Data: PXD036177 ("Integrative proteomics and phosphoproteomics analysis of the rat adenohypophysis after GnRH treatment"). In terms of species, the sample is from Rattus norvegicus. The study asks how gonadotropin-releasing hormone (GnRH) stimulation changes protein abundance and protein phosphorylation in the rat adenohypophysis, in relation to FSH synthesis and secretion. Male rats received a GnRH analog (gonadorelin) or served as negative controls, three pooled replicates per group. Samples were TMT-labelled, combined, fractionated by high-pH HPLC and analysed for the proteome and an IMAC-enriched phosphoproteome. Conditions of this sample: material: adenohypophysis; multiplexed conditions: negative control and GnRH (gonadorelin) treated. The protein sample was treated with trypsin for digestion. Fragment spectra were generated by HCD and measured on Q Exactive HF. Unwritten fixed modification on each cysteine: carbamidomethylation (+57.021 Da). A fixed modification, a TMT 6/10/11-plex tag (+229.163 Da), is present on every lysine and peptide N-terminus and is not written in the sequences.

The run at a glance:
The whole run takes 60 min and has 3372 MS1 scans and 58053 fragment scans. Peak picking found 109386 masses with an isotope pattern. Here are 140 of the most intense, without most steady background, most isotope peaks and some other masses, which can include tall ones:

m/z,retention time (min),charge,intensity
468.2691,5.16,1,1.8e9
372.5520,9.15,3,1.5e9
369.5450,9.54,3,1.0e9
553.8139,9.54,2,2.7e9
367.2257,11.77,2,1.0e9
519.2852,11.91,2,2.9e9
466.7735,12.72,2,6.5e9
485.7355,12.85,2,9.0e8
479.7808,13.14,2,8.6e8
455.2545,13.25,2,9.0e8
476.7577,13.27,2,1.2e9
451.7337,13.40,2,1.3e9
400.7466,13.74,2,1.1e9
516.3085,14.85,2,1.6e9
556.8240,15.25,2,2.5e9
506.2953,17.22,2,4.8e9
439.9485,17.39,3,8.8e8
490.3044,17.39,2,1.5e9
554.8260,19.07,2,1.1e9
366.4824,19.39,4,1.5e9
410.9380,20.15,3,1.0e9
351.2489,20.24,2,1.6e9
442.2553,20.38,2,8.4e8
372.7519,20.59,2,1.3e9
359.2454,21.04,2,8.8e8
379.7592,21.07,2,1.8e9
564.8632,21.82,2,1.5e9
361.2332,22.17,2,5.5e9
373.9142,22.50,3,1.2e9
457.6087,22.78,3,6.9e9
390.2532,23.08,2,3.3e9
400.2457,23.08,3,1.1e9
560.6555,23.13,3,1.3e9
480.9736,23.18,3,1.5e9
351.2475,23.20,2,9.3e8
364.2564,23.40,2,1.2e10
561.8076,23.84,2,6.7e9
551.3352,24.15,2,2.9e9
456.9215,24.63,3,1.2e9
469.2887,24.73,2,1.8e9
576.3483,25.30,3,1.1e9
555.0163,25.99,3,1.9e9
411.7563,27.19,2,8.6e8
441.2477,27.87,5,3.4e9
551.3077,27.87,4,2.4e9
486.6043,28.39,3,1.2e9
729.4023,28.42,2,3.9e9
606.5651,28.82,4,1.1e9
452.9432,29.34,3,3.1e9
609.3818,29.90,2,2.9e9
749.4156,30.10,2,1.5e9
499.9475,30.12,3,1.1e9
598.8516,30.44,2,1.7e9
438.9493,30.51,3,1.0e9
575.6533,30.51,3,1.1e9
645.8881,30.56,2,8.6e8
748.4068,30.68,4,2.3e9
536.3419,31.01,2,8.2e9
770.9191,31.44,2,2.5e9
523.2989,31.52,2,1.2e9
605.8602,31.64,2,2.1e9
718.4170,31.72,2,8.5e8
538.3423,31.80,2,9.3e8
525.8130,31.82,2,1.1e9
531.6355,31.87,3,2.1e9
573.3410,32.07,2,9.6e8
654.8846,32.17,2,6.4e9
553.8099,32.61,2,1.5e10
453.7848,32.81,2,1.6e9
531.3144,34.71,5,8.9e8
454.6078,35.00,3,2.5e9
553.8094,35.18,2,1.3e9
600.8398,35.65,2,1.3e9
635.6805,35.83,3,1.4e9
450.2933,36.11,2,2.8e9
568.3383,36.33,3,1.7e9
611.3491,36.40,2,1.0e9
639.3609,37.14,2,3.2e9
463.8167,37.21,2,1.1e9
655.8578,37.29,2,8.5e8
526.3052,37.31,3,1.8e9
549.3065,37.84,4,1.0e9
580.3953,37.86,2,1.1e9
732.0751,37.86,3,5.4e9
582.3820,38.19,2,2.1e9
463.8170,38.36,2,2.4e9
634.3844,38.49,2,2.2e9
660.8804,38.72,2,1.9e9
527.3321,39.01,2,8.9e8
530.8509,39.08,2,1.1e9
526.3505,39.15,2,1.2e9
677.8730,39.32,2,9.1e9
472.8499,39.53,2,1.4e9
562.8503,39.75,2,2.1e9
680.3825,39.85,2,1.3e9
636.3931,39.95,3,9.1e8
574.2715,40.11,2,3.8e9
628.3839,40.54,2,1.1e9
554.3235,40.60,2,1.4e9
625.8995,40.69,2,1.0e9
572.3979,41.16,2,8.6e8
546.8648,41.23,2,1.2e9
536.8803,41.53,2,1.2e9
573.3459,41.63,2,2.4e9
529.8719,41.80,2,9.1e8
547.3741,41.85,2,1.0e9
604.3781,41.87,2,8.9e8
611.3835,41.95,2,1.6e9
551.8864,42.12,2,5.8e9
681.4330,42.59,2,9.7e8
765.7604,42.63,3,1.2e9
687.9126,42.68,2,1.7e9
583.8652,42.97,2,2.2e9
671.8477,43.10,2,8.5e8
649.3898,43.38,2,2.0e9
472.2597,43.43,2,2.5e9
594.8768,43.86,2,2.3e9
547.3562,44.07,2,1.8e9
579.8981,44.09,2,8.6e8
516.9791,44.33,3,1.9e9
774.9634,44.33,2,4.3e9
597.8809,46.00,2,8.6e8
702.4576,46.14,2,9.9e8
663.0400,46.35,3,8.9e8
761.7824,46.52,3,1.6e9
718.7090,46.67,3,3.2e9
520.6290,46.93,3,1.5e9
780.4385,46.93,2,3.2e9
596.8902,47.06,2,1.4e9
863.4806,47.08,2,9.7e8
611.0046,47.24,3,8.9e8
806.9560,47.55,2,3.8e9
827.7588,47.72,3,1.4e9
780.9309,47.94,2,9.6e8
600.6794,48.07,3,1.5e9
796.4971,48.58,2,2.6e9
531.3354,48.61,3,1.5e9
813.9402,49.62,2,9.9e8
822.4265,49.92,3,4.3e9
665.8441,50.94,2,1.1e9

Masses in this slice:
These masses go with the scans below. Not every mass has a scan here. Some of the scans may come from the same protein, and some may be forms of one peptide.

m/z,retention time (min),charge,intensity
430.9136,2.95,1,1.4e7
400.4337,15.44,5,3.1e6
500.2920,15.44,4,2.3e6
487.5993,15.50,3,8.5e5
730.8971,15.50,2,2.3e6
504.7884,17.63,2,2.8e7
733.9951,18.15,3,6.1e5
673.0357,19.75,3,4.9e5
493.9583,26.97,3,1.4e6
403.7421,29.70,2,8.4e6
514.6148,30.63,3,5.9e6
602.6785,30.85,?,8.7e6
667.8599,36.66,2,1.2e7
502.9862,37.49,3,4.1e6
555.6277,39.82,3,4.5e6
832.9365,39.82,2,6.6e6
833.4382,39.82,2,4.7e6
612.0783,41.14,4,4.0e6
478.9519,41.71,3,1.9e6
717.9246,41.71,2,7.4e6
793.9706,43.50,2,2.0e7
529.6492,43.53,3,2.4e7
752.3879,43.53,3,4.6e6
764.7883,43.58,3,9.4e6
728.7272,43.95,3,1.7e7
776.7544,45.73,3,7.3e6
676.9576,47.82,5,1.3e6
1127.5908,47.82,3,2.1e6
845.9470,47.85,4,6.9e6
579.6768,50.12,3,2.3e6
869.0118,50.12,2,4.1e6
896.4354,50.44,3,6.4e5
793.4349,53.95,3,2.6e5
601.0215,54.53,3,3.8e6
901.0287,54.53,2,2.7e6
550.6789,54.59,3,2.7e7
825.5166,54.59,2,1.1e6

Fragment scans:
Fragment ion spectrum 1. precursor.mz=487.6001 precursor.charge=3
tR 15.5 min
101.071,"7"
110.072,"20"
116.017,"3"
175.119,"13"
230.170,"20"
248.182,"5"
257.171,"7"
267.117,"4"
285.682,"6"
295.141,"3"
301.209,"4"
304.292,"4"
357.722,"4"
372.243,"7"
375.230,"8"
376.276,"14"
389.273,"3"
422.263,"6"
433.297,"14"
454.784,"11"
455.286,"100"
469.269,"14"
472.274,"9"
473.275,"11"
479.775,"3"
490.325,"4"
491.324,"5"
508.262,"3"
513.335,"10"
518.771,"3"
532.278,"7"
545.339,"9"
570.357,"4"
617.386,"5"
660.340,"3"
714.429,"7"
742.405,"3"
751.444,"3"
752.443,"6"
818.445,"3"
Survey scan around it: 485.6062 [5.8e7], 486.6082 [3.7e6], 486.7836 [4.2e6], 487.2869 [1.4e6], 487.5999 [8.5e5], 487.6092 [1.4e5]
Peptide: AACQQQAVTVR [probable, 90%]
Peaks accounted for:
175.119: y1
375.230: y3
545.339: y5
301.209: b1
372.243: b2
532.278: b3
660.340: b4
101.071: Q immonium
230.170: intact tag

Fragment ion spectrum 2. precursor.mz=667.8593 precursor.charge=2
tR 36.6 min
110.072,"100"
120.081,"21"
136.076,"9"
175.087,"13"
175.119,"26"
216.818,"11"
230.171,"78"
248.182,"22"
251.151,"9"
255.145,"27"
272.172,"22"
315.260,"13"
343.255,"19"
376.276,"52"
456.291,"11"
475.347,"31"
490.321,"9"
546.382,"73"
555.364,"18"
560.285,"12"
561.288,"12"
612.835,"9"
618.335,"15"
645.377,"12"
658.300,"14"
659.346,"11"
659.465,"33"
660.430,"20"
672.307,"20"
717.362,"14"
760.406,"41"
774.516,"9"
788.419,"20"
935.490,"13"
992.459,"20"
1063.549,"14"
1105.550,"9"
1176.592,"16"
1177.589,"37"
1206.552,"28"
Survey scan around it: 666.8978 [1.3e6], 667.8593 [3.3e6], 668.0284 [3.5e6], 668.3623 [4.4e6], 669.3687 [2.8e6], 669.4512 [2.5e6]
Peptide: LMNEAFQPR [confident, 99%]
Peaks accounted for:
175.119: y1
272.172: y2
618.335: y5
992.459: y8
343.255: b1
788.419: b5
935.490: b6
1063.549: b7
255.145: y2-NH3
456.291: b2-H2O
315.260: a1
659.346: precursor-NH3^2
120.081: F immonium
230.171: intact tag

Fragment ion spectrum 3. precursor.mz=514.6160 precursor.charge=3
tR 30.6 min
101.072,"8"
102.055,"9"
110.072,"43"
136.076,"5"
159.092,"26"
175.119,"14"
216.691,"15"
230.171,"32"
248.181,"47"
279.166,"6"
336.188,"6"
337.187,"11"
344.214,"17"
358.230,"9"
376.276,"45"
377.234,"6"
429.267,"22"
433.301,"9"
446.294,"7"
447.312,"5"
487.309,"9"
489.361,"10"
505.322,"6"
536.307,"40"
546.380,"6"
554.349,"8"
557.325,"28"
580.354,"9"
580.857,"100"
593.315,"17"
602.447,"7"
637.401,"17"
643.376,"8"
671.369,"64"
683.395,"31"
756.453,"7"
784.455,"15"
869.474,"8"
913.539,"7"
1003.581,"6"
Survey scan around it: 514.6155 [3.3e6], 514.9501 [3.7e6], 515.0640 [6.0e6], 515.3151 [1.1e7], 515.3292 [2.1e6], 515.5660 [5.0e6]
Peptide: NPLEWHCK [confident, 99%]
Peaks accounted for:
376.276: y1
536.307: y2
337.187: y3^2
344.214: b1
554.349: b3
683.395: b4
869.474: b5
102.055: E immonium
110.072: H immonium
159.092: W immonium
230.171: intact tag

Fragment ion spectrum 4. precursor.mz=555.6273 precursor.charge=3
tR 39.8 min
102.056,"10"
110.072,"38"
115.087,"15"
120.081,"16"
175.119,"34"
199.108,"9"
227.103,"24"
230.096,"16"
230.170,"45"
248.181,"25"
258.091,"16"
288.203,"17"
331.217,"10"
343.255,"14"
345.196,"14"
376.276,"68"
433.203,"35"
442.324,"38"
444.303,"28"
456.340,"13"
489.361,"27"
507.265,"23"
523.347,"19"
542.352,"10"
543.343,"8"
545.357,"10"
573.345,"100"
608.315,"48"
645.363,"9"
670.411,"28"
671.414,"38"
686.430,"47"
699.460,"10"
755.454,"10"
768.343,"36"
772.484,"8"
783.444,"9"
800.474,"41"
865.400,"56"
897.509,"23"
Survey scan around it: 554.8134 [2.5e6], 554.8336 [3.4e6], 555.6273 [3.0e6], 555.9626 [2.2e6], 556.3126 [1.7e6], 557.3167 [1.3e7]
Peptide: TLELNPCTGFQR [confident, 99%]
Peaks accounted for:
175.119: y1
507.265: y4
608.315: y5
768.343: y6
865.400: y7
433.203: y7^2
331.217: b1
444.303: b2
573.345: b3
686.430: b4
800.474: b5
783.444: b5-NH3
230.096: internal PC-CO
258.091: internal PC
102.056: E immonium
120.081: F immonium
230.170: intact tag

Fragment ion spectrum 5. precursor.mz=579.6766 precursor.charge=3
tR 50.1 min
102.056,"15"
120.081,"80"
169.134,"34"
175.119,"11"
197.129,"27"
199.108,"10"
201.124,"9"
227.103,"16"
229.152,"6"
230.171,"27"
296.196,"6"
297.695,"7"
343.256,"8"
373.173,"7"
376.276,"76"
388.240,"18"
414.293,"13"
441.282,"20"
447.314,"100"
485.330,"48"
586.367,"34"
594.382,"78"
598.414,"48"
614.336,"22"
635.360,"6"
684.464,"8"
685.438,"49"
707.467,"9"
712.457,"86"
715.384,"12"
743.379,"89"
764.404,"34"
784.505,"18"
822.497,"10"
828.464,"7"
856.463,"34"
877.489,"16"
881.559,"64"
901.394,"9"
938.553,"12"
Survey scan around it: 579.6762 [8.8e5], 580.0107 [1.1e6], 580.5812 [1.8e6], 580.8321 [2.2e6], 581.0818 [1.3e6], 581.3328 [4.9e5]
Peptide: ASPEELPVVGQLLR [confident, 99%]
Peaks accounted for:
175.119: y1
586.367: y5
685.438: y6
784.505: y7
881.559: y8
441.282: y8^2
388.240: b2
614.336: b4
743.379: b5
856.463: b6
715.384: a5
828.464: a6
296.196: internal PVV
102.056: E immonium
230.171: intact tag
Further peaks fit a co-eluting peptide: LAALNPESNTSGLDIFAK, charge 4, m/z 580.58; its peaks: y1 376.276, b2 414.293, y2 447.314, b3 485.330, y3 594.382, b4 598.414, y4 707.467, b5 712.457, y5 822.497, b7 938.553

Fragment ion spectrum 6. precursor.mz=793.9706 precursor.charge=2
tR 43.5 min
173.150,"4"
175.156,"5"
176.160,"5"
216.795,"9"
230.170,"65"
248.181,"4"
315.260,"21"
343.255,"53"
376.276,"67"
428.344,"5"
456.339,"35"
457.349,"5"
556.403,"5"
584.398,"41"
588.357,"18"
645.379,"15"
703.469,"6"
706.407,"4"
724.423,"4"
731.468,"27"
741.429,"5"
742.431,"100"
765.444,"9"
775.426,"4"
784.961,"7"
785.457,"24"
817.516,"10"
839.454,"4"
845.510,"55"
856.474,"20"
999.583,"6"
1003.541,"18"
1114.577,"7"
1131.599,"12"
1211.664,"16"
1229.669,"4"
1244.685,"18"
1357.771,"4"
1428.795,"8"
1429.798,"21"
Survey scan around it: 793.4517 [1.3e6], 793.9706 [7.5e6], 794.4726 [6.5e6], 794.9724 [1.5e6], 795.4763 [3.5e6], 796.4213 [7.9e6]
Peptide: IIQFNPGPDK [confident, 99%]
Peaks accounted for:
376.276: y1
588.357: y3
645.379: y4
742.431: y5
856.474: y6
1003.541: y7
1131.599: y8
1244.685: y9
343.255: b1
456.339: b2
584.398: b3
731.468: b4
845.510: b5
999.583: b7
1211.664: b9
724.423: y5-H2O
839.454: y6-NH3
1114.577: y8-NH3
315.260: a1
428.344: a2
556.403: a3
703.469: a4
817.516: a5
784.961: precursor-H2O^2
785.457: precursor-NH3^2
230.170: intact tag

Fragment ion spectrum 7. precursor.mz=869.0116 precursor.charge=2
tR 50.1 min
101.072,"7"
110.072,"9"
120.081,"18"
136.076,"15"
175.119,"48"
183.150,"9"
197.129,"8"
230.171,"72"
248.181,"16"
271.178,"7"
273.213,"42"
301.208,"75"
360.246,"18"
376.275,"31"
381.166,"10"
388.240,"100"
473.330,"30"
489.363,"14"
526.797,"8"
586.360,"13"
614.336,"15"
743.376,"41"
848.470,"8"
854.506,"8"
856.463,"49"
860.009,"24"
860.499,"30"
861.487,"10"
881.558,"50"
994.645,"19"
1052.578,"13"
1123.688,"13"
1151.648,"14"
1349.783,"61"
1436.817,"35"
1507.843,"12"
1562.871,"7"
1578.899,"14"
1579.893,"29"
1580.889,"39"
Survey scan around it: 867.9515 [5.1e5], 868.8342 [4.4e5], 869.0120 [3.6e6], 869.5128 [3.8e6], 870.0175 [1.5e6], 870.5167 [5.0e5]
The same neutral mass as scan 5, at another charge and at about the same time. Recurring here: scan 5's b2, b4, b5, b6, y1, y5 and y8.
Peptide: ASPEELPVVGQLLR [confident, 99%]
Peaks accounted for:
175.119: y1
586.360: y5
881.558: y8
994.645: y9
1123.688: y10
1349.783: y12
1436.817: y13
301.208: b1
388.240: b2
614.336: b4
743.376: b5
856.463: b6
1052.578: b8
1151.648: b9
271.178: y2-NH3
273.213: a1
360.246: a2
860.009: precursor-H2O^2
860.499: precursor-NH3^2
197.129: internal PV
101.072: Q immonium
230.171: intact tag

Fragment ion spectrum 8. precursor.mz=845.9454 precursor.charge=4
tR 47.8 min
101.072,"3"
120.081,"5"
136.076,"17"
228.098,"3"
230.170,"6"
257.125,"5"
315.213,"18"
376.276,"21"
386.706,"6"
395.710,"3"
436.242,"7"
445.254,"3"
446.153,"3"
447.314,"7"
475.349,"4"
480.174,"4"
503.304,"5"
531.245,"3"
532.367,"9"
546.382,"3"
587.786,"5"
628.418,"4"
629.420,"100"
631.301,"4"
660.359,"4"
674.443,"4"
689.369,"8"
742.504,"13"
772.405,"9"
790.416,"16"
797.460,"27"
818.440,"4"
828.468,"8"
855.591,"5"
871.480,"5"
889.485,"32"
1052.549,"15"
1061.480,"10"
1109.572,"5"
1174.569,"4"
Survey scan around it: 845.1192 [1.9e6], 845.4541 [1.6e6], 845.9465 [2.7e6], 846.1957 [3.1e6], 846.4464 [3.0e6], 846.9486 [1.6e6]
Peptide: SSVGETVYGGSDELSDDITQQQLLPGVK [probable, 90%]
Peaks accounted for:
376.276: y1
475.349: y2
532.367: y3
629.420: y4
315.213: y4^2
742.504: y5
855.591: y6
503.304: b3
689.369: b5
790.416: b6
889.485: b7
1052.549: b8
1109.572: b9
772.405: b6-H2O
871.480: b7-H2O
257.125: internal QQ
101.072: Q immonium
136.076: Y immonium
230.170: intact tag

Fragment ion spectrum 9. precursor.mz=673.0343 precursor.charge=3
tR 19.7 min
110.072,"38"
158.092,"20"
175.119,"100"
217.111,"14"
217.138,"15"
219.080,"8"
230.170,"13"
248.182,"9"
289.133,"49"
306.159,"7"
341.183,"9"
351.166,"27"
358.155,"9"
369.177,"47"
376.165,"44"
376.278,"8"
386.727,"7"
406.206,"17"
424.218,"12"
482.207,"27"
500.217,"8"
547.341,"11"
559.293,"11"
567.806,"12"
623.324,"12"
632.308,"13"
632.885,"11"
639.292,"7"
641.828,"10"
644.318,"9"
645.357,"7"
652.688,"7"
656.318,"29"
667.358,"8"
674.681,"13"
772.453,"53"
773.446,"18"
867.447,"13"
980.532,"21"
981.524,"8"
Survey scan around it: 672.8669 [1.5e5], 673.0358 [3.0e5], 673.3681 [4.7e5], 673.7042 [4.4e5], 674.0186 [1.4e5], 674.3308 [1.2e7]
Peptide: QSTAYSLHQPQGNK [probable, 90%]
Peaks accounted for:
376.278: y1
547.341: y3
772.453: y5
386.727: y5^2
867.447: b6
980.532: b7
559.293: b8^2
623.324: b9^2
667.358: precursor-NH3^3
110.072: H immonium
230.170: intact tag

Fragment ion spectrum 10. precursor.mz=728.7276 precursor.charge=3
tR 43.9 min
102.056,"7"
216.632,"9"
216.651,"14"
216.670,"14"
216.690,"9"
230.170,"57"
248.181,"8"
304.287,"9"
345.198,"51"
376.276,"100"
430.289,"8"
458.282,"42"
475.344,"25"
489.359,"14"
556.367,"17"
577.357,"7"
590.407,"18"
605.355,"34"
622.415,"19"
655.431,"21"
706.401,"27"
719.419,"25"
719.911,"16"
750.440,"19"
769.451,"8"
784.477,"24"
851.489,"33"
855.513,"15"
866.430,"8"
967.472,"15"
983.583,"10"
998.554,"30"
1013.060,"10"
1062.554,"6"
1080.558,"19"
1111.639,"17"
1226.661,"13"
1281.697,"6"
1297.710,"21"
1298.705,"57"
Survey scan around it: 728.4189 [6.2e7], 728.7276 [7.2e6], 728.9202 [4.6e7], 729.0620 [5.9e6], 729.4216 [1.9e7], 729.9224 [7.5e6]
Peptide: VLNVEAQSTDEM(ox)FVK [confident, 99%]
Peaks accounted for:
376.276: y1
475.344: y2
622.415: y3
769.451: y4
556.367: b3
655.431: b4
784.477: b5
855.513: b6
983.583: b7
102.056: E immonium
230.170: intact tag
Further peaks fit a co-eluting peptide: DLFTCTIK, charge 2, m/z 728.42; its peaks: b2 458.282, y2 489.359, y3 590.407, b4 706.401, y4 750.440, y5 851.489, b5 866.430, b6 967.472, y6 998.554, b7 1080.558, y7 1111.639

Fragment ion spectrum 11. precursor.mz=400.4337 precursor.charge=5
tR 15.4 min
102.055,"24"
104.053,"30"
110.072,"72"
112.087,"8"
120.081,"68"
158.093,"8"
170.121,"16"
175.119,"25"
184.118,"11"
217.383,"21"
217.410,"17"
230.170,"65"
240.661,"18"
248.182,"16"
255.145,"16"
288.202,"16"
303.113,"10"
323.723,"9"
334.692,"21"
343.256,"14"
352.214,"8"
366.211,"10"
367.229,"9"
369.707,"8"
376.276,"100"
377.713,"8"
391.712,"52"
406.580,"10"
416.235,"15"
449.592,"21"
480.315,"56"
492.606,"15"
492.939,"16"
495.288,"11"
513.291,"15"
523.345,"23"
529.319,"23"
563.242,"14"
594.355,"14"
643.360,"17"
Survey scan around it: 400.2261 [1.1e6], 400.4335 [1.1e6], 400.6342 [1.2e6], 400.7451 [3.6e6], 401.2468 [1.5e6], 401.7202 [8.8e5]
Peptide: HQVHEKEEFK [confident, 99%]
Peaks accounted for:
376.276: y1
523.345: y2
367.229: b1
184.118: b1^2
495.288: b2
594.355: b3
366.211: b4^2
406.580: b6^3
449.592: b7^3
492.606: b8^3
102.055: E immonium
110.072: H immonium
120.081: F immonium
230.170: intact tag
492.939: b8^3 13C

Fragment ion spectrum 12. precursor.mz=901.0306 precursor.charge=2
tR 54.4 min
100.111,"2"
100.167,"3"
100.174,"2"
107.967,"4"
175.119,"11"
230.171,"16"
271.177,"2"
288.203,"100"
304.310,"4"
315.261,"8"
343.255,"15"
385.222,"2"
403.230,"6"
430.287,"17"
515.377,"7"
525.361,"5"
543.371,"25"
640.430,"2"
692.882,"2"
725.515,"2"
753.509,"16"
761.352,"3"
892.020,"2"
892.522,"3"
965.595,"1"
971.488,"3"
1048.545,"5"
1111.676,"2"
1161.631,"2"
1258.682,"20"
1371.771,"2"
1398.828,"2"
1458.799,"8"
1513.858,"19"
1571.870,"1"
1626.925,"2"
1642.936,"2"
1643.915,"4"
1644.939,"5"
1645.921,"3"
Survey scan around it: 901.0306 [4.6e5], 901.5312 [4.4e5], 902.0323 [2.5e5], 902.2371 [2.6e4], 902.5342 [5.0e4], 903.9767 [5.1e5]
Peptide: ISLPLPNFSSLN(deam)LR [confident, 99%]
Peaks accounted for:
175.119: y1
288.203: y2
403.230: y3
1048.545: y9
1161.631: y10
1258.682: y11
1371.771: y12
1458.799: y13
343.255: b1
430.287: b2
543.371: b3
640.430: b4
753.509: b5
1111.676: b8
1398.828: b11
1513.858: b12
1626.925: b13
271.177: y2-NH3
385.222: y3-H2O
525.361: b3-H2O
315.261: a1
515.377: a3
725.515: a5
892.020: precursor-H2O^2
892.522: precursor-NH3^2
230.171: intact tag

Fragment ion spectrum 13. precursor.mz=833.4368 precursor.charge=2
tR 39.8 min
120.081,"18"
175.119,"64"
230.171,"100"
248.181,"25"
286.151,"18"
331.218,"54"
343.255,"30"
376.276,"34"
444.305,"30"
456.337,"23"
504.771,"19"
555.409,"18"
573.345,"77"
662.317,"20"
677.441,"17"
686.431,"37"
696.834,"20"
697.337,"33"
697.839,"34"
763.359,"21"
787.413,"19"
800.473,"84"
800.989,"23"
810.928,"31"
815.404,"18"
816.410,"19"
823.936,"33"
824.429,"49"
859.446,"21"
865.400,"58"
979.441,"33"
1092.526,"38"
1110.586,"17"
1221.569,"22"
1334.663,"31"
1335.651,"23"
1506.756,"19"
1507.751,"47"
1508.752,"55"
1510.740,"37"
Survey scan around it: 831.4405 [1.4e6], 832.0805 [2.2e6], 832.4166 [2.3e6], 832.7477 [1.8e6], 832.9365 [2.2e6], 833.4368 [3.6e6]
Peptide: TLELNPCTGFQR selected as M+1 [confident, 99%]
Peaks accounted for:
175.119: y1
865.400: y7
979.441: y8
1092.526: y9
1221.569: y10
1334.663: y11
331.218: b1
444.305: b2
573.345: b3
686.431: b4
800.473: b5
286.151: y2-NH3
823.936: precursor-H2O^2
824.429: precursor-NH3^2
120.081: F immonium
230.171: intact tag

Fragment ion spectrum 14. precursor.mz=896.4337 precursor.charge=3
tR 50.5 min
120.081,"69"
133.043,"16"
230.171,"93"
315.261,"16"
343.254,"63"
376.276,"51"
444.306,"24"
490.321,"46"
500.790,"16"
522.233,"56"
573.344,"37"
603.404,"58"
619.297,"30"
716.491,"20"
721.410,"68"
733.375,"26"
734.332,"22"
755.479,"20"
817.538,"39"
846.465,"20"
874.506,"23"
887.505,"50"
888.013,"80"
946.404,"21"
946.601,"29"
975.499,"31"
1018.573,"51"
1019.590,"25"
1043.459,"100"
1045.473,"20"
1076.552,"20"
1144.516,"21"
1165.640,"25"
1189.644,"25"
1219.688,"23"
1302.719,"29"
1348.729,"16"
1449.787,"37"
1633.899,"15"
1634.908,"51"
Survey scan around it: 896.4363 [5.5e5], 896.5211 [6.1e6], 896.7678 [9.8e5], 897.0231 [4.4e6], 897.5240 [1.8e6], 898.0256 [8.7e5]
Peptide: YNLTPSIFFCATPPDDGNLCR [probable, 90%]
Peaks accounted for:
619.297: y5
734.332: y6
946.404: y8
1043.459: y9
522.233: y9^2
1144.516: y10
721.410: b4
1018.573: b7
1165.640: b8
120.081: F immonium
133.043: C(cam) immonium
230.171: intact tag

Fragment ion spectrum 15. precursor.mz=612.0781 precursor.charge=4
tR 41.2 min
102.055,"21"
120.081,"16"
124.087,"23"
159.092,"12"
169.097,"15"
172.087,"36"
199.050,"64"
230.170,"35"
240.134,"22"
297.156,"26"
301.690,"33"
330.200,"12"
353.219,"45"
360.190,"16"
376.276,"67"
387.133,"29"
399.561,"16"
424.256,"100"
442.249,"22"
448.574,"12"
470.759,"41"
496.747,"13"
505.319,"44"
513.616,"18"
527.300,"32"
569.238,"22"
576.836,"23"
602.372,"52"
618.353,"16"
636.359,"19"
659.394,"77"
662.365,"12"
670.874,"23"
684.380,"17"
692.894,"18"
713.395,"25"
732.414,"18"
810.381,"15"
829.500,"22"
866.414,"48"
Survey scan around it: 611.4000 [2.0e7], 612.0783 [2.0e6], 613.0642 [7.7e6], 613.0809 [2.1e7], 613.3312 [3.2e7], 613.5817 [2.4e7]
Peptide: HEDLKDM(ox)LEFPAQELR [possible, 60%] / something else [possible, 40%]
Peaks accounted for:
713.395: y6
399.561: b6^3
448.574: b7^3
527.300: y4-H2O
102.055: E immonium
120.081: F immonium
230.170: intact tag

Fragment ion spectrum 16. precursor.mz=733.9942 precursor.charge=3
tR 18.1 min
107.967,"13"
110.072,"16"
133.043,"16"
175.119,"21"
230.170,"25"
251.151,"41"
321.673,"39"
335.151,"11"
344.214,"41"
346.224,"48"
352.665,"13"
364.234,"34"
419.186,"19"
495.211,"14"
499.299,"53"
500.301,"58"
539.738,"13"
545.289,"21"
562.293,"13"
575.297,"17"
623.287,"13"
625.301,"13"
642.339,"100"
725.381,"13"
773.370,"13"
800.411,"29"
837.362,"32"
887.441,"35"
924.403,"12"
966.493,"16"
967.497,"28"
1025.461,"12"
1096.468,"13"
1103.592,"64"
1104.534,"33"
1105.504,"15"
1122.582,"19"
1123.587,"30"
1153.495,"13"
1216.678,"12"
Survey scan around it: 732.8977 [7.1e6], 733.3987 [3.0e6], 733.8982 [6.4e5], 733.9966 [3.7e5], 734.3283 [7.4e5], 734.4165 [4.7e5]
Peptide: GNSSM(ox)DSTAGCSGTPPICR [confident, 99%]
Peaks accounted for:
175.119: y1
335.151: y2
545.289: y4
642.339: y5
321.673: y5^2
800.411: y7
887.441: y8
575.297: b4
837.362: b6
924.403: b7
1025.461: b8
1096.468: b9
1153.495: b10
625.301: y5-NH3
725.381: y6-H2O
133.043: C(cam) immonium
230.170: intact tag

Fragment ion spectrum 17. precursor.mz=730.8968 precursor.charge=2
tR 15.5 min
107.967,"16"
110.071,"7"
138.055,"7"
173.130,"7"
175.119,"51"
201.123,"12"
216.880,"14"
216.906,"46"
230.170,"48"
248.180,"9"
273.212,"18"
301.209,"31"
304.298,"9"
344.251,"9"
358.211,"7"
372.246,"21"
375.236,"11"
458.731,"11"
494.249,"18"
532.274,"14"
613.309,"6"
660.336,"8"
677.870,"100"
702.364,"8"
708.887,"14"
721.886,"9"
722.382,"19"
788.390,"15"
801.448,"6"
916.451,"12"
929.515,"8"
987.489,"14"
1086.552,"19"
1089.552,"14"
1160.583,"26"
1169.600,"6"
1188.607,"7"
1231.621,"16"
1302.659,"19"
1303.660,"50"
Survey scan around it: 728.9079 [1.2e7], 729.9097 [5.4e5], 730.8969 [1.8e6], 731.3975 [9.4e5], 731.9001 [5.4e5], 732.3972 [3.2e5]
The same neutral mass as scan 1, at another charge and at about the same time. Recurring here: that scan's b1, b2, b3, b4, y1 and y3.
Peptide: AACQQQAVTVR [confident, 99%]
Peaks accounted for:
175.119: y1
375.236: y3
801.448: y7
929.515: y8
1089.552: y9
1160.583: y10
301.209: b1
372.246: b2
532.274: b3
660.336: b4
788.390: b5
916.451: b6
987.489: b7
1086.552: b8
358.211: y3-NH3
1169.600: b9-H2O
273.212: a1
344.251: a2
721.886: precursor-H2O^2
722.382: precursor-NH3^2
173.130: internal VT-CO
201.123: internal VT
230.170: intact tag

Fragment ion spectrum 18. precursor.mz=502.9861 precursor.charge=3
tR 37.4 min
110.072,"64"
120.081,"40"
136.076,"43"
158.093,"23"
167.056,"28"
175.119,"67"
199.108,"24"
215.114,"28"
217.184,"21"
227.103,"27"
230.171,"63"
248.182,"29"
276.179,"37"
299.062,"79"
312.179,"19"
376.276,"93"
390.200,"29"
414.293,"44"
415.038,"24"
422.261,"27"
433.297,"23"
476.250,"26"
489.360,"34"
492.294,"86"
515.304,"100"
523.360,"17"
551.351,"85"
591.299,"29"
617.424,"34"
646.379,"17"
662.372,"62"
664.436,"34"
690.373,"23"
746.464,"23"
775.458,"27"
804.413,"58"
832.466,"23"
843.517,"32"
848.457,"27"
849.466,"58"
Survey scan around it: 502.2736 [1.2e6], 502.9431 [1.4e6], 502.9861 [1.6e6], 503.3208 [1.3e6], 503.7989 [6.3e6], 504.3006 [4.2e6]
Peptide: AIHLPEQLK [confident, 99%]
Peaks accounted for:
376.276: y1
489.360: y2
617.424: y3
746.464: y4
843.517: y5
422.261: y5^2
414.293: b2
551.351: b3
276.179: b3^2
664.436: b4
523.360: a3
110.072: H immonium
230.171: intact tag

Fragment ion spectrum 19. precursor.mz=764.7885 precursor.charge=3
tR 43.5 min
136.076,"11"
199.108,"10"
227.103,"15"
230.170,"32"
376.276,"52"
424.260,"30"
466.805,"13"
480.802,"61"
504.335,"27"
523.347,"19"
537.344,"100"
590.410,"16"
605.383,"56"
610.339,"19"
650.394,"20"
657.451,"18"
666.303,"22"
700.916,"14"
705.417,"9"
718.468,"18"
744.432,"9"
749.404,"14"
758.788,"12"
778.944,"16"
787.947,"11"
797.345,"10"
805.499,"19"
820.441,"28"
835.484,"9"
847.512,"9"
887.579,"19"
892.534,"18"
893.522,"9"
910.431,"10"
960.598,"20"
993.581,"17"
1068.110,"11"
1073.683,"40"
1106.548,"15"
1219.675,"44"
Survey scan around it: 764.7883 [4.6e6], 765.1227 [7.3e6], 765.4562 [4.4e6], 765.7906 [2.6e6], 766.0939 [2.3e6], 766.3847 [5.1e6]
Peptide: KMELLPETSSLTQK [confident, 99%]
Peaks accounted for:
376.276: y1
504.335: y2
605.383: y3
805.499: y5
892.534: y6
993.581: y7
1219.675: y9
610.339: y9^2
718.468: b2
847.512: b3
424.260: b3^2
960.598: b4
480.802: b4^2
1073.683: b5
537.344: b5^2
650.394: b7^2
700.916: b8^2
744.432: b9^2
787.947: b10^2
778.944: b10-H2O^2
835.484: b11-H2O^2
758.788: precursor-H2O^3
199.108: internal PE-CO
227.103: internal PE
230.170: intact tag

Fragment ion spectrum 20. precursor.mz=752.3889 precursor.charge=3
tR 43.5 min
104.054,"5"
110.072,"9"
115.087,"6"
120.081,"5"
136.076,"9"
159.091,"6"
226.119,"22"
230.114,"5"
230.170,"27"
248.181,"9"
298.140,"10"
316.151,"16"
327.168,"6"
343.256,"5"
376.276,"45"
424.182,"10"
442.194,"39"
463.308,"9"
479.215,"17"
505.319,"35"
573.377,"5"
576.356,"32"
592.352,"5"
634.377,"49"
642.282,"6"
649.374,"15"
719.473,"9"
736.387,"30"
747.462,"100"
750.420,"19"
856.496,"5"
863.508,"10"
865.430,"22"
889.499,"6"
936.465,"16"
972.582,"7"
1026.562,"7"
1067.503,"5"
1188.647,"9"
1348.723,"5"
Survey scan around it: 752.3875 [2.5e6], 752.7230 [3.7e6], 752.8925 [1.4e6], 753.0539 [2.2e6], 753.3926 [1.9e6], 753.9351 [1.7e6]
Peptide: LYQIPQTDMAECAEK [confident, 99%]
Peaks accounted for:
376.276: y1
505.319: y2
576.356: y3
736.387: y4
865.430: y5
936.465: y6
1067.503: y7
343.256: b1
634.377: b3
747.462: b4
1188.647: b8
226.119: internal PQ
230.114: internal QT
327.168: internal PQT
442.194: internal PQTD
104.054: M immonium
136.076: Y immonium
230.170: intact tag

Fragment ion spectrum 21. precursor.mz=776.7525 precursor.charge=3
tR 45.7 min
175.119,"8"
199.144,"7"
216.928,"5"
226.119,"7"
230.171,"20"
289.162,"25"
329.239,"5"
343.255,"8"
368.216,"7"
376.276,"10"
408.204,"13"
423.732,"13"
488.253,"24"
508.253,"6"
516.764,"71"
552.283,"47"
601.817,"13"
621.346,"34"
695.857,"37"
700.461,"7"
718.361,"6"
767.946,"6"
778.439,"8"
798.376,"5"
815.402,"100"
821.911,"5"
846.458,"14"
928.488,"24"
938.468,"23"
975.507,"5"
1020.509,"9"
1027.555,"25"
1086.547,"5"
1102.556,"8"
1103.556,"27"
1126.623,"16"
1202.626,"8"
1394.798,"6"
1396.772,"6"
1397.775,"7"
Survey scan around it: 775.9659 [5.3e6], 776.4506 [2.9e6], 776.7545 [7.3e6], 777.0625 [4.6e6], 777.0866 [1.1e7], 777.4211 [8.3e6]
Peptide: IYDPQEGAVVVLPAESQQR [confident, 99%]
Peaks accounted for:
175.119: y1
815.402: y7
408.204: y7^2
928.488: y8
1027.555: y9
1126.623: y10
343.255: b1
621.346: b3
846.458: b5
975.507: b6
1103.556: b8
1202.626: b9
798.376: y7-NH3
199.144: internal VV
226.119: internal PQ
230.171: intact tag

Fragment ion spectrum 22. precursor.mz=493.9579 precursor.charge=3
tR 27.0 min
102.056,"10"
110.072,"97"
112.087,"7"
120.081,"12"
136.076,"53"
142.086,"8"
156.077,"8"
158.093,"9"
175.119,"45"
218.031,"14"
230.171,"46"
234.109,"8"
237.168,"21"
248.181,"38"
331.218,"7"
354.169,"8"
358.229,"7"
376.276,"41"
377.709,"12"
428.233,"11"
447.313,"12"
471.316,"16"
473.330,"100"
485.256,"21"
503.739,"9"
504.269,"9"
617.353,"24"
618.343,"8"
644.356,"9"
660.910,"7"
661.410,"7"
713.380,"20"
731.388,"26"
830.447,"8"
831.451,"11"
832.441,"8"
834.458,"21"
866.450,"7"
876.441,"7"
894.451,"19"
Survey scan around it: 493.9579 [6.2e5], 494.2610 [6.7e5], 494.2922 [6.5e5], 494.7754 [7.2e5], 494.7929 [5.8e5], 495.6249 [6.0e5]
Peptide: QQSASYIPK [confident, 99%]
Peaks accounted for:
376.276: y1
473.330: y2
237.168: y2^2
358.229: b1
644.356: b4
731.388: b5
894.451: b6
713.380: b5-H2O
876.441: b6-H2O
136.076: Y immonium
230.171: intact tag

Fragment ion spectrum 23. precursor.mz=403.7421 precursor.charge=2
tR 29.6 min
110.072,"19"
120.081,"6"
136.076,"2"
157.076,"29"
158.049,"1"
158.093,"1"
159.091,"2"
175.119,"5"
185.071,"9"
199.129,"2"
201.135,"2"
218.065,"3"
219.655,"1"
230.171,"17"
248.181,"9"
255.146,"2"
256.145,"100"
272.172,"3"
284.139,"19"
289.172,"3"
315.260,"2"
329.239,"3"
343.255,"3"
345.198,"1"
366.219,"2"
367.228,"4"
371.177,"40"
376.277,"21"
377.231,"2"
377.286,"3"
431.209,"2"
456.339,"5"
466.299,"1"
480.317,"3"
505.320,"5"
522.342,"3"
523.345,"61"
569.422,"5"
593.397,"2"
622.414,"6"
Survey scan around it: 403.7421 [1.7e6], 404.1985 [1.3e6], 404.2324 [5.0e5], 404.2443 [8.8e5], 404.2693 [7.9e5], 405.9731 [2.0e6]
Peptide: not identified

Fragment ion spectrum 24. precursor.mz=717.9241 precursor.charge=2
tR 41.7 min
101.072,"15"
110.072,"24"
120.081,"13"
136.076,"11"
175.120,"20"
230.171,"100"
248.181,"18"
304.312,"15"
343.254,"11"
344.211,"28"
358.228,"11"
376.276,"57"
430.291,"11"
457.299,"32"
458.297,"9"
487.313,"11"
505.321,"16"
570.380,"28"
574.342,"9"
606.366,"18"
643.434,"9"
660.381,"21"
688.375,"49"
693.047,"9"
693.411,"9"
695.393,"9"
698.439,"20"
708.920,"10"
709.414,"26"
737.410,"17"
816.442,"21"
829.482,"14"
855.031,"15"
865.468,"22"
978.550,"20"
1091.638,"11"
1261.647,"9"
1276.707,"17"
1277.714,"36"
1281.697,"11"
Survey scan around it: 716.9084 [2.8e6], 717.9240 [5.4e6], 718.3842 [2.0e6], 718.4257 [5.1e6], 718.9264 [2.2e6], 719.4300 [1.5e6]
Peptide: NLLQMTEK [confident, 99%]
Peaks accounted for:
376.276: y1
505.321: y2
606.366: y3
737.410: y4
865.468: y5
978.550: y6
1091.638: y7
344.211: b1
457.299: b2
570.380: b3
698.439: b4
829.482: b5
487.313: y2-H2O
708.920: precursor-H2O^2
709.414: precursor-NH3^2
101.072: Q immonium
230.171: intact tag

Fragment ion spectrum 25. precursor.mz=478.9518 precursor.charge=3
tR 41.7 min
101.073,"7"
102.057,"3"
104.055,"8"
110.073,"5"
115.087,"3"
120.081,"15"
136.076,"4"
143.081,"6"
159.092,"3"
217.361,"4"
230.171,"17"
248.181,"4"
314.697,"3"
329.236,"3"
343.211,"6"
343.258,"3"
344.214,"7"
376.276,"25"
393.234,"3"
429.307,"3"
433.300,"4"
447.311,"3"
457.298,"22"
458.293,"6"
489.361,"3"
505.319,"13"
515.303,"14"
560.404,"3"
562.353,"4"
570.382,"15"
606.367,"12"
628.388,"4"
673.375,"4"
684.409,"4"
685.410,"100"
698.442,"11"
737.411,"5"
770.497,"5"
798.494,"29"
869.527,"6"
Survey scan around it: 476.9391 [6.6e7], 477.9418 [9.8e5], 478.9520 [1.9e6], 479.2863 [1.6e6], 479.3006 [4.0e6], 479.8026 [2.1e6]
Same neutral mass as scan 24, in a different charge state and at about the same time. Recurring here: scan 24's b1, b2, b3, b4, y1, y2, y3 and y4.
Peptide: NLLQMTEK [confident, 99%]
Peaks accounted for:
376.276: y1
505.319: y2
606.367: y3
737.411: y4
344.214: b1
457.298: b2
570.382: b3
698.442: b4
429.307: a2
104.055: M immonium
230.171: intact tag

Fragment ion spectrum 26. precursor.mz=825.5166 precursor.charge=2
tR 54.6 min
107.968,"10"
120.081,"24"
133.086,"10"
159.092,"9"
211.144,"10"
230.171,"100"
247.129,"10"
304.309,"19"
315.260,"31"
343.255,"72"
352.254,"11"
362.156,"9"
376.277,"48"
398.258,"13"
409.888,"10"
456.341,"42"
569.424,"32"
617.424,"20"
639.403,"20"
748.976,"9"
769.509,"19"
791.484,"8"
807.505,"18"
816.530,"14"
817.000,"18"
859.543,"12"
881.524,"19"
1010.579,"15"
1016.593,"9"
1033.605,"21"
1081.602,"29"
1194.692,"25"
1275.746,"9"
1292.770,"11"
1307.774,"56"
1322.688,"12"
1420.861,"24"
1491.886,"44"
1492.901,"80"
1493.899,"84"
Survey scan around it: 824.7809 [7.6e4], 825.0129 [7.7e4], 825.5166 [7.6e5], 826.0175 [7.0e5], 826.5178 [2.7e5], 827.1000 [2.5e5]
Peptide: ILLAELEQLK + a sodium ion in place of a proton (+21.982 Da) (site open) [probable, 90%]
Peaks accounted for:
376.277: y1
617.424: y3
881.524: y5
1010.579: y6
1081.602: y7
1194.692: y8
1307.774: y9
343.255: b1
456.341: b2
569.424: b3
769.509: b5
1033.605: b7
315.260: a1
817.000: precursor-NH3^2
230.171: intact tag

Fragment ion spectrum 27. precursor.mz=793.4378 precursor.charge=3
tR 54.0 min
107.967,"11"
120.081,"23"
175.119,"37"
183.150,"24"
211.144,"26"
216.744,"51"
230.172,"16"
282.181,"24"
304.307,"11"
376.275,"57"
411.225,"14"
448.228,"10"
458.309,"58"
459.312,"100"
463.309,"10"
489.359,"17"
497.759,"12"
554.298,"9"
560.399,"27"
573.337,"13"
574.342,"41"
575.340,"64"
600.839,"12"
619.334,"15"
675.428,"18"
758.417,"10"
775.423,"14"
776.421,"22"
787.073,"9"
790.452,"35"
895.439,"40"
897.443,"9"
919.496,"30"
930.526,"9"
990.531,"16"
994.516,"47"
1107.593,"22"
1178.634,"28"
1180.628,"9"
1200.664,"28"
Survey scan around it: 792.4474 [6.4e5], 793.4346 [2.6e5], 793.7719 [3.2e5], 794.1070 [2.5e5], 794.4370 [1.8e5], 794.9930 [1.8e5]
Peptide: EM(ox)IFEVLAPLAEN(deam)DAIK [confident, 99%]
Peaks accounted for:
376.275: y1
489.359: y2
560.399: y3
675.428: y4
790.452: y5
919.496: y6
990.531: y7
1200.664: y9
600.839: y9^2
619.334: b3
895.439: b5
994.516: b6
1107.593: b7
1178.634: b8
183.150: internal PL-CO
211.144: internal PL
282.181: internal LAP
411.225: internal PLAE
120.081: F immonium
230.172: intact tag

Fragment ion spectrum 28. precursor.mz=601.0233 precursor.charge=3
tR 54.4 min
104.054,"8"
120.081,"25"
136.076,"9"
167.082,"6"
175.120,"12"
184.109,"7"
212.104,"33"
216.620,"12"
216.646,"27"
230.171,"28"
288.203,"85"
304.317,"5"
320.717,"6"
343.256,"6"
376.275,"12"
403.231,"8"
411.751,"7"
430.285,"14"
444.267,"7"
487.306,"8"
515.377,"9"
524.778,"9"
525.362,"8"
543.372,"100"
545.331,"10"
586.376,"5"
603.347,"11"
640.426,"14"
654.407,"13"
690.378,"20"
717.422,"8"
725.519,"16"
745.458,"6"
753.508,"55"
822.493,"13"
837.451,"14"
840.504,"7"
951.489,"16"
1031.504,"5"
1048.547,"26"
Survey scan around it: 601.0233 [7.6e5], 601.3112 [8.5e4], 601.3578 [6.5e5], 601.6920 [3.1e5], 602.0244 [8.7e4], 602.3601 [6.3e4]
The same neutral mass as scan 12, at another charge and at about the same time. Recurring here: that scan's b2, b3, b4, b5, y1, y2, y3 and y9.
Peptide: ISLPLPNFSSLN(deam)LR [probable, 90%]
Peaks accounted for:
175.120: y1
288.203: y2
403.231: y3
603.347: y5
690.378: y6
837.451: y7
951.489: y8
1048.547: y9
524.778: y9^2
343.256: b1
430.285: b2
543.372: b3
640.426: b4
753.508: b5
1031.504: y9-NH3
525.362: b3-H2O
515.377: a3
725.519: a5
184.109: internal PN-CO
212.104: internal PN
120.081: F immonium
230.171: intact tag

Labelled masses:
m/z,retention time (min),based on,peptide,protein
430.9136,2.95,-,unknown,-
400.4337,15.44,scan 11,HQVHEKEEFK,Nf1
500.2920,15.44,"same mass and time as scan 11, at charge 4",HQVHEKEEFK,Nf1
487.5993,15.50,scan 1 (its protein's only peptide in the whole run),AACQQQAVTVR,Paxx (rests on one peptide)
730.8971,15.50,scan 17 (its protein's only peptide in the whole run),AACQQQAVTVR,Paxx (rests on one peptide)
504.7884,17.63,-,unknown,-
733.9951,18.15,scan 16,GNSSM(ox)DSTAGCSGTPPICR,Nf1
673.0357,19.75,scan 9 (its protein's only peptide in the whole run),QSTAYSLHQPQGNK,Asap2 (rests on one peptide)
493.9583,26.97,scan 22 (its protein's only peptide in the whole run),QQSASYIPK,Lats1 (rests on one peptide)
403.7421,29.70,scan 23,unknown,-
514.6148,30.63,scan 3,NPLEWHCK,Nf1
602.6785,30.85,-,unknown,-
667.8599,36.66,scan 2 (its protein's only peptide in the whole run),LMNEAFQPR,Amz2 (rests on one peptide)
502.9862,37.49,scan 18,AIHLPEQLK,Tex10
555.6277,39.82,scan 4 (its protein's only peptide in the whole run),TLELNPCTGFQR,Parn (rests on one peptide)
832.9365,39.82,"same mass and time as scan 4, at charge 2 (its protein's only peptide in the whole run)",TLELNPCTGFQR,Parn (rests on one peptide)
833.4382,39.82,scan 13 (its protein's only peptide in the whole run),TLELNPCTGFQR selected as M+1,Parn (rests on one peptide)
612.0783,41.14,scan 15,HEDLKDM(ox)LEFPAQELR (uncertain),"Supt5h, if the peptide is right"
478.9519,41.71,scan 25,NLLQMTEK,Nf1
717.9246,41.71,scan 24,NLLQMTEK,Nf1
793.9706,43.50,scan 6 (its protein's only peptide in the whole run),IIQFNPGPDK,Gnpda1 (rests on one peptide)
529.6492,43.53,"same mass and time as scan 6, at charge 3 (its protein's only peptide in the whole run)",IIQFNPGPDK,Gnpda1 (rests on one peptide)
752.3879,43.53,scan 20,LYQIPQTDMAECAEK,a variant or close relative of Nf1
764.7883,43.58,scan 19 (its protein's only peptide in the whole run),KMELLPETSSLTQK,Cfap36 (rests on one peptide)
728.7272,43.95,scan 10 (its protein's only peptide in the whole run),VLNVEAQSTDEM(ox)FVK,Cd47 (rests on one peptide)
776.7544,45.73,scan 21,IYDPQEGAVVVLPAESQQR,Tex10
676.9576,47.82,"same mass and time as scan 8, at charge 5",SSVGETVYGGSDELSDDITQQQLLPGVK,Supt5h
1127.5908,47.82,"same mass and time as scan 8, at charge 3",SSVGETVYGGSDELSDDITQQQLLPGVK,Supt5h
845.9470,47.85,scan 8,SSVGETVYGGSDELSDDITQQQLLPGVK,Supt5h
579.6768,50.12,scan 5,ASPEELPVVGQLLR,Tex10
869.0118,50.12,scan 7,ASPEELPVVGQLLR,Tex10
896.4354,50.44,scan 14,YNLTPSIFFCATPPDDGNLCR,Sord
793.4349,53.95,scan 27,EM(ox)IFEVLAPLAEN(deam)DAIK,Rap1gds1
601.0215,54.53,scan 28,ISLPLPNFSSLN(deam)LR,Vim
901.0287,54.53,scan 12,ISLPLPNFSSLN(deam)LR,Vim
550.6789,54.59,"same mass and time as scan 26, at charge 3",ILLAELEQLK with a sodium ion in place of a proton (+21.982 Da) (unlocalised),Vim
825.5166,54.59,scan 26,ILLAELEQLK + a sodium ion in place of a proton (+21.982 Da) (site open),Vim

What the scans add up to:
- Scans 3, 11, 16, 20, 24 and 25: 5 peptides of Neurofibromin (Nf1, P97526) or of its close relatives.
- Scans 5, 7, 18 and 21: 3 peptides of Testis expressed gene 10 (Predicted) (Tex10, A6KJF4). These scans cover residues 37-45, 599-617 and 852-865 of its 929 residues.
- Scans 12, 26 and 28: 2 peptides of Vimentin (Vim, P31000). These scans cover residues 130-139 and 411-424 of its 466 residues.